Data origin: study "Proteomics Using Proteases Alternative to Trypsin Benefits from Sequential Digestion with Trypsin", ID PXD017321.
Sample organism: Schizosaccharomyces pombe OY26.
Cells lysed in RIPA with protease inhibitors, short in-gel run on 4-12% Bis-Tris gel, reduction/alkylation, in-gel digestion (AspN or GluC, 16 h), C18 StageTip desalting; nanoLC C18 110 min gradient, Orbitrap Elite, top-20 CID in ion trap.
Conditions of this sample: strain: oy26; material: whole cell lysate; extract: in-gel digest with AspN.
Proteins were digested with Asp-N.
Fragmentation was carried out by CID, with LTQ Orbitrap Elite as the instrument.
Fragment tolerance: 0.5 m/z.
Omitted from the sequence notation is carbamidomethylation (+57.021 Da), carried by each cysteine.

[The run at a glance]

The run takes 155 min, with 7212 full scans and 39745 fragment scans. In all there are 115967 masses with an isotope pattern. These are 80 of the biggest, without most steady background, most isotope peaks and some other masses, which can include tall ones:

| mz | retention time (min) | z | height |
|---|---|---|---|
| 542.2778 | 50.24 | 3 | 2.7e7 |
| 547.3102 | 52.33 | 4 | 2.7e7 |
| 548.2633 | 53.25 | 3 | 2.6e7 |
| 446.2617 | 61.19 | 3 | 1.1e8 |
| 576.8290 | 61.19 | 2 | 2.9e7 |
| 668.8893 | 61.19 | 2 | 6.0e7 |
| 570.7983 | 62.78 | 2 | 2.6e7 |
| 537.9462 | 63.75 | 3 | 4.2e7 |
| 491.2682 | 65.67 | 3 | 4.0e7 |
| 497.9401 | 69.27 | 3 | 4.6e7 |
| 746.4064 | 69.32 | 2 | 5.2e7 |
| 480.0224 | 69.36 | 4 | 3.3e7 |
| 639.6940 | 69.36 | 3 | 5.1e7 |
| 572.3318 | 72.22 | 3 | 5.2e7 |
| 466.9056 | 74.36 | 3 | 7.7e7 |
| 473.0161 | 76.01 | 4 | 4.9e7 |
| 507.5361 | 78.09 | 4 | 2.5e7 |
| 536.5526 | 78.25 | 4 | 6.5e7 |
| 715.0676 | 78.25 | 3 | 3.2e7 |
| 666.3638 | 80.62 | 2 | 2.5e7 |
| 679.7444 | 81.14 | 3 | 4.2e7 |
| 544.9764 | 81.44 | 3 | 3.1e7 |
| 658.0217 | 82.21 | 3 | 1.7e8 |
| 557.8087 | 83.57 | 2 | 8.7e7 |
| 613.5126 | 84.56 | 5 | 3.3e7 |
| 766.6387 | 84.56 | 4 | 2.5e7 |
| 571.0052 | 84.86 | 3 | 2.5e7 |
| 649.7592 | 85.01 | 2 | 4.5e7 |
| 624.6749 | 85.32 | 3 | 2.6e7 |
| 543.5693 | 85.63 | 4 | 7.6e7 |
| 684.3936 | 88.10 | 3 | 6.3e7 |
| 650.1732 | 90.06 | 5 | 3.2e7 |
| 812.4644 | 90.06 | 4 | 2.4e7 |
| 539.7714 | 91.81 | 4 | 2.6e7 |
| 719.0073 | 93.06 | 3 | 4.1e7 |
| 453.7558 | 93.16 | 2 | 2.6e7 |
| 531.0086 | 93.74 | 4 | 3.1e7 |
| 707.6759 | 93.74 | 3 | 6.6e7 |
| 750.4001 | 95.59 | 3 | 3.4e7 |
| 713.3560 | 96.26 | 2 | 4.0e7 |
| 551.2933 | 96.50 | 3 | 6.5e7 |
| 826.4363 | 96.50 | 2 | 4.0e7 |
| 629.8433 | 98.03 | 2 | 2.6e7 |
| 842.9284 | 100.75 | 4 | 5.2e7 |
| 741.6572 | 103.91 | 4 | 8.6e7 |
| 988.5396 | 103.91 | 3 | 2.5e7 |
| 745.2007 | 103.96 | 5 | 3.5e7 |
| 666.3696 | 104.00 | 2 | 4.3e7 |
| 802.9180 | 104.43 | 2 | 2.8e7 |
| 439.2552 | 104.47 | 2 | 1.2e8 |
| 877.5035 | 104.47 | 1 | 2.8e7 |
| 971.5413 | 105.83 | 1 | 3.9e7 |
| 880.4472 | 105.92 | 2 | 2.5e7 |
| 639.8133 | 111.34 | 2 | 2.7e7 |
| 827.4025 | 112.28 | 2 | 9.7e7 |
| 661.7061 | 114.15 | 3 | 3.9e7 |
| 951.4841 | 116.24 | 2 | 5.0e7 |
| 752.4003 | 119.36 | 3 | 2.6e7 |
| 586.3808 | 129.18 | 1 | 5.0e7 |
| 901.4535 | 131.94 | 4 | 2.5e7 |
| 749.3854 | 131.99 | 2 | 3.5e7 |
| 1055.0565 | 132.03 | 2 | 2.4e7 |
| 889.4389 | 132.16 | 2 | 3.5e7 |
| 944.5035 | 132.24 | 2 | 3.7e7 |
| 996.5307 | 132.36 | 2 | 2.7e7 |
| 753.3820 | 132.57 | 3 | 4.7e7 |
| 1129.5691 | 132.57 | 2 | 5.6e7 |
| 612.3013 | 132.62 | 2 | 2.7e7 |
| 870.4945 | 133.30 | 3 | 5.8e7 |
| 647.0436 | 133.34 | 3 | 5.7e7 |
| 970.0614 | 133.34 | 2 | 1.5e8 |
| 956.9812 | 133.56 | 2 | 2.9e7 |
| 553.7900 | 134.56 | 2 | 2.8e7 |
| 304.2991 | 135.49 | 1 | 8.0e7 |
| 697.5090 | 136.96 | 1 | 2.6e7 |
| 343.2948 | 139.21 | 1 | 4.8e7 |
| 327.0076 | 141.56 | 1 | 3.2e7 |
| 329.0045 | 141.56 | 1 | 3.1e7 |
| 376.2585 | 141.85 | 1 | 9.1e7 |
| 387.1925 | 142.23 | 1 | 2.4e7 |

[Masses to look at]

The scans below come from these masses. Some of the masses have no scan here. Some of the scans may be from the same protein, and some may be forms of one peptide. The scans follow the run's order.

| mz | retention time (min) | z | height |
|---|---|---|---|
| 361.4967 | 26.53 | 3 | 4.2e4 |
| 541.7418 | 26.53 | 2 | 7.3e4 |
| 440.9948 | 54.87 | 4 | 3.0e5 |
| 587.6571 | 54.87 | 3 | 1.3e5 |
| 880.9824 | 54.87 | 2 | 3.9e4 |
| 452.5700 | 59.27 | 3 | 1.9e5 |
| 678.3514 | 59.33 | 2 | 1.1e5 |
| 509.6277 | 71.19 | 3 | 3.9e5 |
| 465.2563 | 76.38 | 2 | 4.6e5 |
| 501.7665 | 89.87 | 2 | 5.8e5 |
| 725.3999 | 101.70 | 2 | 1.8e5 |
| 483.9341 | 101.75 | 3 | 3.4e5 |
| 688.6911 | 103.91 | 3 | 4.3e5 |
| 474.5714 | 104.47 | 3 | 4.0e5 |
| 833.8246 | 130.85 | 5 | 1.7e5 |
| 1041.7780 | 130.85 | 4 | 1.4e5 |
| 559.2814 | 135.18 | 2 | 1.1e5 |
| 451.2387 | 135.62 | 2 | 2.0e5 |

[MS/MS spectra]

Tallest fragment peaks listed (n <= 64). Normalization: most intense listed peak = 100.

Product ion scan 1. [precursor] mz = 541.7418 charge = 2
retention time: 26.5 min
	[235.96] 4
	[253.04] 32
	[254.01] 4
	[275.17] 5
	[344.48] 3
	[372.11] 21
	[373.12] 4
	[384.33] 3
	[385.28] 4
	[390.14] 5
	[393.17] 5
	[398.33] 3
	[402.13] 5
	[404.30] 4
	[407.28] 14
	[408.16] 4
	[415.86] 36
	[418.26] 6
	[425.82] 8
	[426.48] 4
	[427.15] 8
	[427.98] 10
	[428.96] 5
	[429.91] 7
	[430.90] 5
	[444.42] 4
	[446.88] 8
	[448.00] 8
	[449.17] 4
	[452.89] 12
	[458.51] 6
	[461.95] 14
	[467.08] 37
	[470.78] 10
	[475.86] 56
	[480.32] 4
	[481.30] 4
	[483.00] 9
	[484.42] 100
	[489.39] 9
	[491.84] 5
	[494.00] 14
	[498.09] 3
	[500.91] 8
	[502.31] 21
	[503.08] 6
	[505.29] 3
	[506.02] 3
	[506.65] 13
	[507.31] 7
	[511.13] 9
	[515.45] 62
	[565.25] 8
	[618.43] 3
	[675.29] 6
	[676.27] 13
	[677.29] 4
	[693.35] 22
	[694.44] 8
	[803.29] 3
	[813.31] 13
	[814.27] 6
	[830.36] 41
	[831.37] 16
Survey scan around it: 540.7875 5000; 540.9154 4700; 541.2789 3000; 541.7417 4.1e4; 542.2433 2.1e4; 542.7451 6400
Marked peaks:
  565.25 y4
  693.35 y5 +Q
  830.36 y6 +H
  415.86 y6++
  484.42 y7++ +H
  253.04 b2 +DH
  390.14 b3 +H
  803.29 b6 +QRE
  475.86 b7++ +F
  675.29 y5-H2O
  676.27 y5-NH3
  813.31 y6-NH3
  372.11 b3-H2O
  373.12 b3-H2O 13C
  677.29 y5-NH3 13C
  694.44 y5 13C
  814.27 y6-NH3 13C
  831.37 y6 13C
Plausible peptides: {"DHHQREFN": "fairly confident"}
Protein: MYG1 protein C694.04c (SPAC694.04c, Q9P7T6)

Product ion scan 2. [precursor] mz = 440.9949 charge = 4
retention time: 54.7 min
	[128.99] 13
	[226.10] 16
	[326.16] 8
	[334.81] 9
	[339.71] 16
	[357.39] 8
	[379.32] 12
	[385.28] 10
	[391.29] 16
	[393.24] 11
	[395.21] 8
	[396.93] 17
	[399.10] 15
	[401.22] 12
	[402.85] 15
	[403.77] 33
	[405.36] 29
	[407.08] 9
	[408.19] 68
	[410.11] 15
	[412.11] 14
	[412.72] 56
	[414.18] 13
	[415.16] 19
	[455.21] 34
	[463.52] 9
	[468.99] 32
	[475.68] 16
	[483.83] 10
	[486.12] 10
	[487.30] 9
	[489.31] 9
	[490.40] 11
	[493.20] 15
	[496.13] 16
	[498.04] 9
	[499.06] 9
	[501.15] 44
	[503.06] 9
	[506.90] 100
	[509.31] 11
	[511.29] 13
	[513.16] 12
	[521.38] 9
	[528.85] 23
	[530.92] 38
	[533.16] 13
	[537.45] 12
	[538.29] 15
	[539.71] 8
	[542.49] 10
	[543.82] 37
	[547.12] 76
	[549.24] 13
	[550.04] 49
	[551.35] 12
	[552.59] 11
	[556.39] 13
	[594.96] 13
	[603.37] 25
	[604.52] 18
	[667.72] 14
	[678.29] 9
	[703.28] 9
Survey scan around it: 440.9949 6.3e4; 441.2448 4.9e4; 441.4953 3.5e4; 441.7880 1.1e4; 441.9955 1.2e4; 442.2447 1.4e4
Marked peaks:
  550.04 y4
  678.29 y5 +K
  547.12 y9++
  603.37 y10++ +L
  468.99 y12+++ +AK
  506.90 y13+++ +L
  556.39 b5
  486.12 b9++
  542.49 b10++ +I
  543.82 b14+++
  226.10 b2-H2O
  326.16 b6-H2O++
Plausible peptides: {"DKLAKLTEAIKEKCN": "confident"}
Protein: Coronin-like protein crn1 (crn1, O13923)

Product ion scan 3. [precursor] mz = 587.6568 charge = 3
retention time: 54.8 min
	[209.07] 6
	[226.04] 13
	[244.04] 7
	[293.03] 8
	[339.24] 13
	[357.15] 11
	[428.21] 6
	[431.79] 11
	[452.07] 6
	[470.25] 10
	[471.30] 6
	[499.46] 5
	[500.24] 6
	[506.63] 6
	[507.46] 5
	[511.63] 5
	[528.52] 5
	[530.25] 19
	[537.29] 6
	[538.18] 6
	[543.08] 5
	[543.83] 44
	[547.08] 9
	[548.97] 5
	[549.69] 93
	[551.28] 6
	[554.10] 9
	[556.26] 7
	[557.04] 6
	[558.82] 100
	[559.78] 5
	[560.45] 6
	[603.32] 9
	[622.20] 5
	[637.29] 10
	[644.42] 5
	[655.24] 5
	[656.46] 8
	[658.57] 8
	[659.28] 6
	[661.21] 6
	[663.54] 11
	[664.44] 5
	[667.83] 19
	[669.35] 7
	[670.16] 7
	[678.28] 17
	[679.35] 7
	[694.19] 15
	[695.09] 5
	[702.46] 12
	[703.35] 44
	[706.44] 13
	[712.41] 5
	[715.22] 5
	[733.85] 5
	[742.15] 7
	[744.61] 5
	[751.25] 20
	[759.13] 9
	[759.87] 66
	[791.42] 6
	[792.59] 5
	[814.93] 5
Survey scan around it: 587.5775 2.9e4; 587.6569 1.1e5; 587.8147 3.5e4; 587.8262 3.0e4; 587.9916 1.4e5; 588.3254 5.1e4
The same neutral mass as scan 2, at another charge and at about the same time. Shared peaks include scan 2's b5, b14+++, y5, y9++ and y10++.
Marked peaks:
  293.03 y2 +CN
  678.28 y5 +KEK
  791.42 y6 +I
  431.79 y7++ +A
  547.08 y9++ +TE
  603.32 y10++ +L
  667.83 y11++ +K
  703.35 y12++ +A
  759.87 y13++ +L
  549.69 y14+++ +K
  244.04 b2 +DK
  357.15 b3 +L
  428.21 b4 +A
  556.26 b5 +K
  669.35 b6 +L
  543.83 b14+++
  658.57 y11-H2O++
  226.04 b2-H2O
  339.24 b3-H2O
  679.35 y5 13C
Plausible peptides: {"DKLAKLTEAIKEKCN": "confident"}
Protein: Coronin-like protein crn1 (crn1, O13923)

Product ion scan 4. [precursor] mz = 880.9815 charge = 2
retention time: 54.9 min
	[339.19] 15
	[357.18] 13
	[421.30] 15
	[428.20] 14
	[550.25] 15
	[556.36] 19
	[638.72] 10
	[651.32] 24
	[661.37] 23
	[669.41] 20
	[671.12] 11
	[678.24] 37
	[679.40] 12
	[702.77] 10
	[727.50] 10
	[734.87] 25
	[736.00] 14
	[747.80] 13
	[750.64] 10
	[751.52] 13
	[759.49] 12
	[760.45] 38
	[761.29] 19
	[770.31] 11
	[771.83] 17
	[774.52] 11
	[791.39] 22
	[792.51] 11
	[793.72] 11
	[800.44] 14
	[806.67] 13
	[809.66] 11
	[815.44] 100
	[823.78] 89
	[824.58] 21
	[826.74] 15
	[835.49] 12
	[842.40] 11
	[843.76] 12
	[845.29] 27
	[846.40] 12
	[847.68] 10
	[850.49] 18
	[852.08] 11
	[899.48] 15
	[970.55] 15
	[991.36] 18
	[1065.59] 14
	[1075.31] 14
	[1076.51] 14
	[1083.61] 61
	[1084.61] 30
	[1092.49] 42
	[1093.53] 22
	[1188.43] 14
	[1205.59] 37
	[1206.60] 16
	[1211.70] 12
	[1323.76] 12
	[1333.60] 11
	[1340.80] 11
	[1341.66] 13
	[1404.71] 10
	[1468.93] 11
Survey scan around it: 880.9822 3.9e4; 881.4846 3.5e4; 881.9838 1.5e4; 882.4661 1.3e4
Same neutral mass as scan 3, at another charge and at about the same time. Shared peaks include that scan's b3, b4, b5, b6, y5, y6 and y13++.
Marked peaks:
  421.30 y3 +KCN
  550.25 y4 +E
  678.24 y5 +K
  791.39 y6 +I
  991.36 y8 +EA
  1092.49 y9 +T
  1205.59 y10 +L
  1333.60 y11 +K
  1404.71 y12 +A
  759.49 y13++ +L
  823.78 y14++ +K
  357.18 b3 +DKL
  428.20 b4 +A
  556.36 b5 +K
  669.41 b6 +L
  770.31 b7 +T
  899.48 b8 +E
  970.55 b9 +A
  1083.61 b10 +I
  1211.70 b11 +K
  1340.80 b12 +E
  1468.93 b13 +K
  815.44 b14++ +C
  339.19 b3-H2O
  651.32 b6-H2O
  1065.59 b10-H2O
  1323.76 b12-NH3
  679.40 y5 13C
  792.51 y6 13C
  1084.61 b10 13C
  1093.53 y9 13C
  1206.60 y10 13C
Plausible peptides: {"DKLAKLTEAIKEKCN": "confident"}
Protein: Coronin-like protein crn1 (crn1, O13923)

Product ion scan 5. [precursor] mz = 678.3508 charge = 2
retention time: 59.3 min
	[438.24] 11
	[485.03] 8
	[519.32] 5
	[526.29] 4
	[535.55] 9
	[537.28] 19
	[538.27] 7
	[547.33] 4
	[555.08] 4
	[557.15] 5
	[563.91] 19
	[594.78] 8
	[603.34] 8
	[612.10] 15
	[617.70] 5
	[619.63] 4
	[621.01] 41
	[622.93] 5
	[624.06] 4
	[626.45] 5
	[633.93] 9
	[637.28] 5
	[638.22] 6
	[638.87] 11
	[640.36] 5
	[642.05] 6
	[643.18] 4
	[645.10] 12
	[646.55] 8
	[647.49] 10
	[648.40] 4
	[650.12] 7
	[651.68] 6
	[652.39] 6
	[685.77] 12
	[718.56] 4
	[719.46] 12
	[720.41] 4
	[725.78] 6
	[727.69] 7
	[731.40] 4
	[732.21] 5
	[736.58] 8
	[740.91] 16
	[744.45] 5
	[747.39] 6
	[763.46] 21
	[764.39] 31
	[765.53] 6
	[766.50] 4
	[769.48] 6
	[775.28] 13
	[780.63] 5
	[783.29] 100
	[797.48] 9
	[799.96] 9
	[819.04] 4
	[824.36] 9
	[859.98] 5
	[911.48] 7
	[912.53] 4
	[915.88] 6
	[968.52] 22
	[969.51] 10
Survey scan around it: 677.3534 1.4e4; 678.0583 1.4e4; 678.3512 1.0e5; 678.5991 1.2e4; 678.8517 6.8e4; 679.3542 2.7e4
Marked peaks:
  438.24 y4
  537.28 y5 +V
  764.39 y7 +VK
  911.48 y8 +F
  968.52 y9 +G
  485.03 y9++
  535.55 y10++ +T
  563.91 y11++ +G
  621.01 y12++ +N
  747.39 y7-NH3
  538.27 y5 13C
  765.53 y7 13C
  912.53 y8 13C
  969.51 y9 13C
Plausible peptides: {"DNGTGFVKVGYAK": "confident"}
Protein: Actin-related protein 2 (arp2, Q9UUJ1)

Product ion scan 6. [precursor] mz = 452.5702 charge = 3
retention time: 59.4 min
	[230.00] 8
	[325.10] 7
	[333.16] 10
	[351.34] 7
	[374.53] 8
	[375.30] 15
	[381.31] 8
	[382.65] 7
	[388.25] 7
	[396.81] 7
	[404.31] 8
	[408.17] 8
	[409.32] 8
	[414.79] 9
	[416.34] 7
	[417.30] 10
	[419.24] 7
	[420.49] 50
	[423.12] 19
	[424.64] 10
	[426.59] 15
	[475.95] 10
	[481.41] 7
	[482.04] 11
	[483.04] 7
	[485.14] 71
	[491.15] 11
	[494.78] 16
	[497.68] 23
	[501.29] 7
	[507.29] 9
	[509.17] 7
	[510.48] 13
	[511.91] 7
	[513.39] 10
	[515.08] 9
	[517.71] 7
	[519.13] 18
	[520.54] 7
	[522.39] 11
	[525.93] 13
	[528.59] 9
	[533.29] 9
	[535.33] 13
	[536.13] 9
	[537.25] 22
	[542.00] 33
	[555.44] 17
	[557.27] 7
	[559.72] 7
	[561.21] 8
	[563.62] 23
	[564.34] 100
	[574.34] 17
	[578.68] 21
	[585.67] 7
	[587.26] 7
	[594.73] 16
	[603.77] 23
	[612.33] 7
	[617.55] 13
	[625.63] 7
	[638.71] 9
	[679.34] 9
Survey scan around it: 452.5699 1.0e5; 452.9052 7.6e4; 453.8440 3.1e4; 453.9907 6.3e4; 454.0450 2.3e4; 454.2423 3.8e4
Same neutral mass as scan 5, at another charge and at about the same time. The peaks in common include that scan's y5, y9++ and y10++.
Marked peaks:
  381.31 y3 +YAK
  537.25 y5 +VG
  333.16 y6++ +K
  485.14 y9++ +GFV
  535.33 y10++ +T
  230.00 b2 +DN
  388.25 b4 +GT
Plausible peptides: {"DNGTGFVKVGYAK": "confident"}
Protein: Actin-related protein 2 (arp2, Q9UUJ1)

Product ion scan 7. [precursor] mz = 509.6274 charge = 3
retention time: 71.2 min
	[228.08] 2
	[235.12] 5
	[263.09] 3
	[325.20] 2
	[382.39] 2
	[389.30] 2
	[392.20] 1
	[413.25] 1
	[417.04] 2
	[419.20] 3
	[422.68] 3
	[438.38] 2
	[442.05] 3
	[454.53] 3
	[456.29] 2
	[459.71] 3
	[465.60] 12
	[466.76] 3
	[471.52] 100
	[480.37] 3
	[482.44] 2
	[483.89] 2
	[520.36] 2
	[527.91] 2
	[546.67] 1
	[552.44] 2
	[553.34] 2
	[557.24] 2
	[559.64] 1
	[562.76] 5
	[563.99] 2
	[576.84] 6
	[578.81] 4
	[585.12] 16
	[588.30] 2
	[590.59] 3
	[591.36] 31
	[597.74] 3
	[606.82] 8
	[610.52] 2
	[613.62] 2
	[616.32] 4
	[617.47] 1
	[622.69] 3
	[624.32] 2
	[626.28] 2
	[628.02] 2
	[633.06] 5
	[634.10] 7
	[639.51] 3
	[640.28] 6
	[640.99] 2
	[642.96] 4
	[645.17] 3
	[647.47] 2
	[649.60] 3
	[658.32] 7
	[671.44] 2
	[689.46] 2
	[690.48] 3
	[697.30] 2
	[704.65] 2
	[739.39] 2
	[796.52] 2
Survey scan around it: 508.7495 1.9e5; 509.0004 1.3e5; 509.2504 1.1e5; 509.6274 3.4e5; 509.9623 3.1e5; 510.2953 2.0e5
Marked peaks:
  616.32 y5
  382.39 y6++ +F
  471.52 y12+++
  553.34 b5
  690.48 b12++
  465.60 y12-H2O+++
  617.47 y5 13C
Plausible peptides: {"DPARLPNFKVKIE": "leaning", "PARLPNFKVKIED": "doubtful"}
Protein: Actin-related protein 2 (arp2, Q9UUJ1), if the peptide is right

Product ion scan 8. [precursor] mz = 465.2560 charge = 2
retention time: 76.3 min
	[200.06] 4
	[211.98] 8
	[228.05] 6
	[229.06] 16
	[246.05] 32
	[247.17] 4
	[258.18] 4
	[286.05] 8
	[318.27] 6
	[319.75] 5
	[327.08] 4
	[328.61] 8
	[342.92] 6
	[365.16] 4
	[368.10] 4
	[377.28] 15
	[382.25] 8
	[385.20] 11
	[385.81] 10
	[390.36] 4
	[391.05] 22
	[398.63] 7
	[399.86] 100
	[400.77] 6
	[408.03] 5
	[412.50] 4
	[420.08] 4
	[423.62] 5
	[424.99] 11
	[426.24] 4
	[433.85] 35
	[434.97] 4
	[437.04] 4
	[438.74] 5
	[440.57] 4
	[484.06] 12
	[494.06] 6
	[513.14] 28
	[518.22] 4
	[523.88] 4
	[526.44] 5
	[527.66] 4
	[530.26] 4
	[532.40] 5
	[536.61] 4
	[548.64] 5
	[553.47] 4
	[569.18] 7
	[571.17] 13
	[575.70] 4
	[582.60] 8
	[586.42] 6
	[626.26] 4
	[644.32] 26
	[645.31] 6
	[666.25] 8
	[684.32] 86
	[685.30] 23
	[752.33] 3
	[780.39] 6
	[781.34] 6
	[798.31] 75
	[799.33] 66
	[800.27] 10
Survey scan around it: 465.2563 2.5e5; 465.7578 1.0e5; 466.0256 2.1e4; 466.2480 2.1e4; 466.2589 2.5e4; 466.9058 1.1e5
Marked peaks:
  246.05 y2 +NI
  644.32 y5 +REI
  286.05 b3 +DGI
  571.17 b5 +RE
  684.32 b6 +I
  798.31 b7 +N
  399.86 b7++
  228.05 y2-H2O
  229.06 y2-NH3
  626.26 y5-H2O
  666.25 b6-H2O
  780.39 b7-H2O
  781.34 b7-NH3
  645.31 y5 13C
  685.30 b6 13C
Plausible peptides: {"DGIREINI": "confident"}
Protein: Probable proteasome subunit beta type-4 (SPAC31A2.04c, Q09720)

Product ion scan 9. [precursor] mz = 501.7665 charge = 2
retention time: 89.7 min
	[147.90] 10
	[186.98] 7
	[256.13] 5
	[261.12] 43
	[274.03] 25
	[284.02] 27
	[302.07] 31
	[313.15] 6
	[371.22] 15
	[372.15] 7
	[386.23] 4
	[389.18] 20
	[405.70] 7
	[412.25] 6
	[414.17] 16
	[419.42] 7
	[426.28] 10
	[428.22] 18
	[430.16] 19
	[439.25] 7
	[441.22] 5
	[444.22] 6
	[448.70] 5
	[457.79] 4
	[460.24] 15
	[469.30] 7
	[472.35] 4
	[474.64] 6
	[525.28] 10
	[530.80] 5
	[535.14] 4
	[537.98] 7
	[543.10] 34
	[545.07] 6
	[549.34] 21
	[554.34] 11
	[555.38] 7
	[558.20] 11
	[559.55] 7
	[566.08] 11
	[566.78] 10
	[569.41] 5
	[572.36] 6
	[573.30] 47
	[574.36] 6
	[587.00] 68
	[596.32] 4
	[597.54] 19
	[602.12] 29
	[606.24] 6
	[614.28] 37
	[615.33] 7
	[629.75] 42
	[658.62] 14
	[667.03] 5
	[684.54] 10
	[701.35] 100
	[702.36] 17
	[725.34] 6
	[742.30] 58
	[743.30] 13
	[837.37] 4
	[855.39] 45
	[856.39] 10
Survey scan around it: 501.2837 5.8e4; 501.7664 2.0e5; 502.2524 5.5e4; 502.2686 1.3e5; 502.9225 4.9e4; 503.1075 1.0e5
Marked peaks:
  147.90 y1 +E
  261.12 y2 +L
  389.18 y3 +Q
  460.24 y4 +A
  573.30 y5 +I
  701.35 y6 +K
  444.22 y7++ +W
  302.07 b2 +DW
  430.16 b3 +K
  543.10 b4 +I
  614.28 b5 +A
  742.30 b6 +Q
  855.39 b7 +L
  428.22 b7++
  371.22 y3-H2O
  284.02 b2-H2O
  412.25 b3-H2O
  525.28 b4-H2O
  596.32 b5-H2O
  725.34 b6-NH3
  837.37 b7-H2O
  274.03 a2
  574.36 y5 13C
  615.33 b5 13C
  702.36 y6 13C
  743.30 b6 13C
  856.39 b7 13C
Plausible peptides: {"DWKIAQLE": "confident"}
Protein: Coronin-like protein crn1 (crn1, O13923)

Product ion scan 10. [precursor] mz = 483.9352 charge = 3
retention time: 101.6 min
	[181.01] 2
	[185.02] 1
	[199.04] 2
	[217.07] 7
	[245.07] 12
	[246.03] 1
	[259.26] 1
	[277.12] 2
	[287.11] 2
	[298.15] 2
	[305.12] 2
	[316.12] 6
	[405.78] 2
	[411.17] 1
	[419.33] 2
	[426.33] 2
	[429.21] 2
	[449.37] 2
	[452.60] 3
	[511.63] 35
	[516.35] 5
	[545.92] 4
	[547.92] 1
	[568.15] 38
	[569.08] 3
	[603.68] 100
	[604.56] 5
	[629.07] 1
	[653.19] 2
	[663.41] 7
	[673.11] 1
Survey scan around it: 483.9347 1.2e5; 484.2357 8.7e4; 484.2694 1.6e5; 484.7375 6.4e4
Marked peaks:
  511.63 y8++
  568.15 y9++ +L
  603.68 y10++ +A
  245.07 b2 +DE
  316.12 b3 +A
  429.21 b4 +L
  217.07 a2
Plausible peptides: {"DEALAVYMLRRL": "fairly confident"}
Protein: MYG1 protein C694.04c (SPAC694.04c, Q9P7T6)

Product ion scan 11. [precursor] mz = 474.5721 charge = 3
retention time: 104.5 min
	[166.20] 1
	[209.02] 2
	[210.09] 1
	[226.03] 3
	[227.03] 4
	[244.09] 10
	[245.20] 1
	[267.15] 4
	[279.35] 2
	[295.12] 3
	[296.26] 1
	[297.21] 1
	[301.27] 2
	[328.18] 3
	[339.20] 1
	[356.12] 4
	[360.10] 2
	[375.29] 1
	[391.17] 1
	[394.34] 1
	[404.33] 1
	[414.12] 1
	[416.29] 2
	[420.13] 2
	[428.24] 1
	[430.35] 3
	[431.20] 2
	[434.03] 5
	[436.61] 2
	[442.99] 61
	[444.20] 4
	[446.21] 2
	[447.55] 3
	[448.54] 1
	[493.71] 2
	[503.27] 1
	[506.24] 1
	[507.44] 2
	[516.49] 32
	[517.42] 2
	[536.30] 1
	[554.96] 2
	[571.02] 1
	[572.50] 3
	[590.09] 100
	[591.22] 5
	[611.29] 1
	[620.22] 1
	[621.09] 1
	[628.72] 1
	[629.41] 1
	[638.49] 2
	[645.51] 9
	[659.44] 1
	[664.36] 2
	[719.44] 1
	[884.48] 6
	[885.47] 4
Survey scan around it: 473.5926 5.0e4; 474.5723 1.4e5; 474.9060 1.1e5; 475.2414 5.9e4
Marked peaks:
  884.48 y7
  442.99 y7++
  516.49 y8++ +F
  590.09 y9++ +F
  244.09 b2 +DQ
  572.50 b9++
  645.51 y10-NH3++
  226.03 b2-H2O
  227.03 b2-NH3
  885.47 y7 13C
Plausible peptides: {"DQFFPWKGHLF": "confident"}
Protein: MYG1 protein C694.04c (SPAC694.04c, Q9P7T6)

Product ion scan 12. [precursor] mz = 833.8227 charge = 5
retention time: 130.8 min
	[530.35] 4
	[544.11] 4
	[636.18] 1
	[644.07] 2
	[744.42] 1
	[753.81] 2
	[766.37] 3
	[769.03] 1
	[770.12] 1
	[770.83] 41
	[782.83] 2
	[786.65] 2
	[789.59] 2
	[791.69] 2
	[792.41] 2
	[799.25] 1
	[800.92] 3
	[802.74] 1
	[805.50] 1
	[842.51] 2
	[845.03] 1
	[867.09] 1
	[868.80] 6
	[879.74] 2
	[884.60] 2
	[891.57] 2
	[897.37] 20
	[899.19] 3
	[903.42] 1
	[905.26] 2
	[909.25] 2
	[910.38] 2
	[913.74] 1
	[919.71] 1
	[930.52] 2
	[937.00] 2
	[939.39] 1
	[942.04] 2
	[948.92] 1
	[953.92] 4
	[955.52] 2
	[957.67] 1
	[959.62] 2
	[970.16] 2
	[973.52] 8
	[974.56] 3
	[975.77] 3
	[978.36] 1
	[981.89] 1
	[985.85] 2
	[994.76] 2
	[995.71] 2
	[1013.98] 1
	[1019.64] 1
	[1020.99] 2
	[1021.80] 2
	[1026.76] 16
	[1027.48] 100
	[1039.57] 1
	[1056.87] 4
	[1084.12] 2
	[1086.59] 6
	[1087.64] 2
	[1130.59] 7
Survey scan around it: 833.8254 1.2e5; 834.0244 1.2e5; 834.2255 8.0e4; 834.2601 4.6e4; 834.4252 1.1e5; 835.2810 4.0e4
Marked peaks:
  530.35 y10++
  897.37 y17++
  973.52 b9
  1086.59 b10 +I
  1027.48 y19++ or y29+++
  974.56 b9 13C
  1087.64 b10 13C
Plausible peptides: {"DEKLSELTGIPGCIFVHASGFIGGN[Deamidated]QTFEGALEMARKAL": "tentative", "DEKLSELTGIPGCIFVHASGFIGGNQTFEGALEMARKAL via the M+1 peak": "doubtful", "DEKLSELTGIPGCIFVHASGFIGGNQ[Deamidated]TFEGALEMARKAL": "doubtful"}
Protein: MYG1 protein C694.04c (SPAC694.04c, Q9P7T6)

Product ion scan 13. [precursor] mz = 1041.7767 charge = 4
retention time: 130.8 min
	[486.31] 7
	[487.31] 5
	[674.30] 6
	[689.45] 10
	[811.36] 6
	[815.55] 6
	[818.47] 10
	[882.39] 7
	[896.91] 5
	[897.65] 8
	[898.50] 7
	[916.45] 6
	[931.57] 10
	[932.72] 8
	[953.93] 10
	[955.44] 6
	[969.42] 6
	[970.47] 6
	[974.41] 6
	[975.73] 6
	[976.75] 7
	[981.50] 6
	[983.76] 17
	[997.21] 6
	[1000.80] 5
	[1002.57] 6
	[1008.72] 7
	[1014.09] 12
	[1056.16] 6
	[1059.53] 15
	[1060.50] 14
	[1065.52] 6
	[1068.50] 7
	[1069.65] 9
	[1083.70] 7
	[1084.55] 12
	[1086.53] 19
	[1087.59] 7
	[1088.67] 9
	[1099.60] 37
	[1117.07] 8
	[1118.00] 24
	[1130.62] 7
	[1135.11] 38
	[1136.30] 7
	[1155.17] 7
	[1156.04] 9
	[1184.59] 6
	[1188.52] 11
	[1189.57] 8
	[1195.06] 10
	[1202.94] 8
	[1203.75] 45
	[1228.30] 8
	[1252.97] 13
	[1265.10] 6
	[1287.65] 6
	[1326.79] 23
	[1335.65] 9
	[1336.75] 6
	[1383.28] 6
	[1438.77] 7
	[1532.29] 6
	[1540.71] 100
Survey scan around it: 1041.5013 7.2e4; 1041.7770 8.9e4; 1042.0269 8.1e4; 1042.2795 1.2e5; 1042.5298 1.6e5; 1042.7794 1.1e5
Marked peaks:
  689.45 y6
  818.47 y7 +E
  931.57 y8 +L
  1002.57 y9 +A
  1059.53 y10 +G
  1188.52 y11 +E
  1335.65 y12 +F
  896.91 y17++
  953.93 y18++ +I
  1252.97 y24++
  486.31 b4
  815.55 b7 +SEL
  916.45 b8 +T
  1086.53 b10 +GI
  955.44 b9-H2O
  1068.50 b10-H2O
  1069.65 b10-NH3
  674.30 a6
  932.72 y8 13C
  1087.59 b10 13C
  1189.57 y11 13C
  1336.75 y12 13C
Plausible peptides: {"DEKLSELTGIPGCIFVHASGFIGGNQTFEGALEMARKAL": "confident"}
Protein: MYG1 protein C694.04c (SPAC694.04c, Q9P7T6)

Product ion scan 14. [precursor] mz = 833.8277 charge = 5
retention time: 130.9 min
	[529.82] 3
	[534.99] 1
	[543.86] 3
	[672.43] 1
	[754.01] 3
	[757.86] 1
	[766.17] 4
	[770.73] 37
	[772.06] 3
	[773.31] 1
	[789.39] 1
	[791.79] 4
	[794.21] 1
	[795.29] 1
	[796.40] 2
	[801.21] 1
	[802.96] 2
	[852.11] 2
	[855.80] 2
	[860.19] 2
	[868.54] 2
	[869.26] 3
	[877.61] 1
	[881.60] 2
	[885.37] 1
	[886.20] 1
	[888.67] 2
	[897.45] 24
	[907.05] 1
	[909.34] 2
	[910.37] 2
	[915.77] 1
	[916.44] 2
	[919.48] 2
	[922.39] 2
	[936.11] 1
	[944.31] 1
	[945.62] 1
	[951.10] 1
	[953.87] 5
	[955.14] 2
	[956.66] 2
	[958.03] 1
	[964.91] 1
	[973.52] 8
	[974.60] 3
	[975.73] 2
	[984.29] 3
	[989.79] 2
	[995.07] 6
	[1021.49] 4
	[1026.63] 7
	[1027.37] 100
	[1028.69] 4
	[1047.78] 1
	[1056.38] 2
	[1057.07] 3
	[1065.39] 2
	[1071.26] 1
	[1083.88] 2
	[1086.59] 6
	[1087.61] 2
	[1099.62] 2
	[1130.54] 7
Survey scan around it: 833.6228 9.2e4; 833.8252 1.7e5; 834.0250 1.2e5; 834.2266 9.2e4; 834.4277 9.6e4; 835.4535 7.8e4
Marked peaks:
  868.54 y16++
  1027.37 y19++ +FIG
  973.52 b9
  1086.59 b10 +I
  543.86 b10++
  974.60 b9 13C
  1087.61 b10 13C
Plausible peptides: {"DEKLSELTGIPGCIFVHASGFIGGNQTFEGALEMARKAL via the M+1 peak": "tentative", "DEKLSELTGIPGCIFVHASGFIGGN[Deamidated]QTFEGALEMARKAL": "doubtful", "DEKLSELTGIPGCIFVHASGFIGGNQ[Deamidated]TFEGALEMARKAL": "doubtful"}
Protein: MYG1 protein C694.04c (SPAC694.04c, Q9P7T6)

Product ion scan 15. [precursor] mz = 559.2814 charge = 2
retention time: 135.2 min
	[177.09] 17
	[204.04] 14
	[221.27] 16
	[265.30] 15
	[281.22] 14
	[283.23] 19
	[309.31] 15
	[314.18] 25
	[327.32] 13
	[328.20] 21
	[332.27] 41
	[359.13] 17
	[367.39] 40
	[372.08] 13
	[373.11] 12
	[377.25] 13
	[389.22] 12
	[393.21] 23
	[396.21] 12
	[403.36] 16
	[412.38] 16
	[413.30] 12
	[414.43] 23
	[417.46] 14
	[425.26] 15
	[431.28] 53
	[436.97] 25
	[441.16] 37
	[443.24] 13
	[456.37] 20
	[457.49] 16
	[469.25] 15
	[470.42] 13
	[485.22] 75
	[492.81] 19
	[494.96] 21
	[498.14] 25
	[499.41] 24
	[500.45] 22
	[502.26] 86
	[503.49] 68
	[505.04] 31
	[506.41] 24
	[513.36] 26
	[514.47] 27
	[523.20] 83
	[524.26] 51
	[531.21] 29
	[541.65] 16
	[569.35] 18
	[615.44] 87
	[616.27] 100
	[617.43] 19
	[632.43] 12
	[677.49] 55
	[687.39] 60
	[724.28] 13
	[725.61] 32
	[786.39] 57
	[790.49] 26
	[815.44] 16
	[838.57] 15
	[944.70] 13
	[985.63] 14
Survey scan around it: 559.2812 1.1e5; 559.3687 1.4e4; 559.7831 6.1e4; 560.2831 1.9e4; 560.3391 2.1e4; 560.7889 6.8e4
Marked peaks:
  204.04 y2 +GQ
  332.27 y3 +Q
  431.28 y4 +V
  502.26 y5 +A
  615.44 y6 +L
  815.44 y8 +SL
  944.70 y9 +E
  616.27 b5
  687.39 b6 +A
  786.39 b7 +V
  314.18 y3-H2O
  372.08 b3-H2O
  485.22 b4-H2O
  617.43 b5 13C
Plausible peptides: {"[Acetyl]-MESLLAVQGQ": "confident"}
Protein: Probable proteasome subunit beta type-4 (SPAC31A2.04c, Q09720)

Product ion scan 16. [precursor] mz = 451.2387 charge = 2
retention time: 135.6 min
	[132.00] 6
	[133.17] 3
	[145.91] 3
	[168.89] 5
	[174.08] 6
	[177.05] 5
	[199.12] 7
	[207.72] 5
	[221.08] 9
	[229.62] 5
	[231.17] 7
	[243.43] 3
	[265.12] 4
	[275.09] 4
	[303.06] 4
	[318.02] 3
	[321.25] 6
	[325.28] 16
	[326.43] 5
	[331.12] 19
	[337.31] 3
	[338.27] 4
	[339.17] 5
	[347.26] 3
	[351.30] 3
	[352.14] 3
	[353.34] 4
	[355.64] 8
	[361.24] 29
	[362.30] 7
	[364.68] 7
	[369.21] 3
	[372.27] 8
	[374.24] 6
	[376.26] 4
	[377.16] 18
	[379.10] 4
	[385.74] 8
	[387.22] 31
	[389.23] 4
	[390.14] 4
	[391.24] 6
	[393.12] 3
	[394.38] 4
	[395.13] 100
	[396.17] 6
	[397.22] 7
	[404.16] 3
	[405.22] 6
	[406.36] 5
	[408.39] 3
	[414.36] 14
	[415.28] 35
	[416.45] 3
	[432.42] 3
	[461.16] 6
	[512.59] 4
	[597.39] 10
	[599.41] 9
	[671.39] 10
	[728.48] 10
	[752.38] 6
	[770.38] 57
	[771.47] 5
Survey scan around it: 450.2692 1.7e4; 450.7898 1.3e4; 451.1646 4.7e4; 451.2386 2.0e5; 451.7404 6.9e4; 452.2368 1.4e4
Marked peaks:
  231.17 y2 +VL
  599.41 y6
  728.48 y7 +E
  174.08 b1 +[Acetyl]-M
  303.06 b2 +E
  461.16 b4 +SA
  671.39 b6 +PI
  770.38 b7 +V
  752.38 b7-H2O
  275.09 a2
  771.47 b7 13C
Plausible peptides: {"[Acetyl]-MESAPIVL": "confident"}
Protein: Actin-related protein 2 (arp2, Q9UUJ1)

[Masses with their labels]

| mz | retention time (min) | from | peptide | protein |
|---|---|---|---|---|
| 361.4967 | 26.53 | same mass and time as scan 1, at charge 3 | DHHQREFN | SPAC694.04c |
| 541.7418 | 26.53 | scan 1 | DHHQREFN | SPAC694.04c |
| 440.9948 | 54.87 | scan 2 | DKLAKLTEAIKEKCN | crn1 |
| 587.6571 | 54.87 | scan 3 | DKLAKLTEAIKEKCN | crn1 |
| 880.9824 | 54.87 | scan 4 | DKLAKLTEAIKEKCN | crn1 |
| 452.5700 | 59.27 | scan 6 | DNGTGFVKVGYAK | arp2 |
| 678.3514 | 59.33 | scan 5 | DNGTGFVKVGYAK | arp2 |
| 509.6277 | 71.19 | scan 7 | DPARLPNFKVKIE (uncertain) | arp2, if the peptide is right |
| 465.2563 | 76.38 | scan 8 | DGIREINI | SPAC31A2.04c |
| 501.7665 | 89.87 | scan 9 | DWKIAQLE | crn1 |
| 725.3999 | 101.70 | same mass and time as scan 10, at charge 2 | DEALAVYMLRRL | SPAC694.04c |
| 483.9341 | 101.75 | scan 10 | DEALAVYMLRRL | SPAC694.04c |
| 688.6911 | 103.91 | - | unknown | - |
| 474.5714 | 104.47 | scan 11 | DQFFPWKGHLF | SPAC694.04c |
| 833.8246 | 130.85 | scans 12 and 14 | DEKLSELTGIPGCIFVHASGFIGGN[Deamidated]QTFEGALEMARKAL (uncertain) | SPAC694.04c |
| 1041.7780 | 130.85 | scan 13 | DEKLSELTGIPGCIFVHASGFIGGNQTFEGALEMARKAL | SPAC694.04c |
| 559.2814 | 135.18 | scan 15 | [Acetyl]-MESLLAVQGQ | SPAC31A2.04c |
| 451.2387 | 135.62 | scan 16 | [Acetyl]-MESAPIVL | arp2 |

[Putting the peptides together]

- Scans 1, 10, 11, 12, 13 and 14: 4 peptides of MYG1 protein C694.04c (SPAC694.04c, Q9P7T6). These scans cover residues 17-28, 65-72, 221-231 and 281-319 of its 324 residues.
- Scans 2, 3, 4 and 9: 2 peptides of Coronin-like protein crn1 (crn1, O13923). These scans cover residues 579-601 of its 601 residues.
- Scans 5, 6 and 16: 2 peptides of Actin-related protein 2 (arp2, Q9UUJ1). These scans cover residues 1-21 of its 390 residues. Scan 7 may belong here too.
- Scans 8 and 15: 2 peptides of Probable proteasome subunit beta type-4 (SPAC31A2.04c, Q09720). These scans cover residues 1-10 and 187-194 of its 194 residues.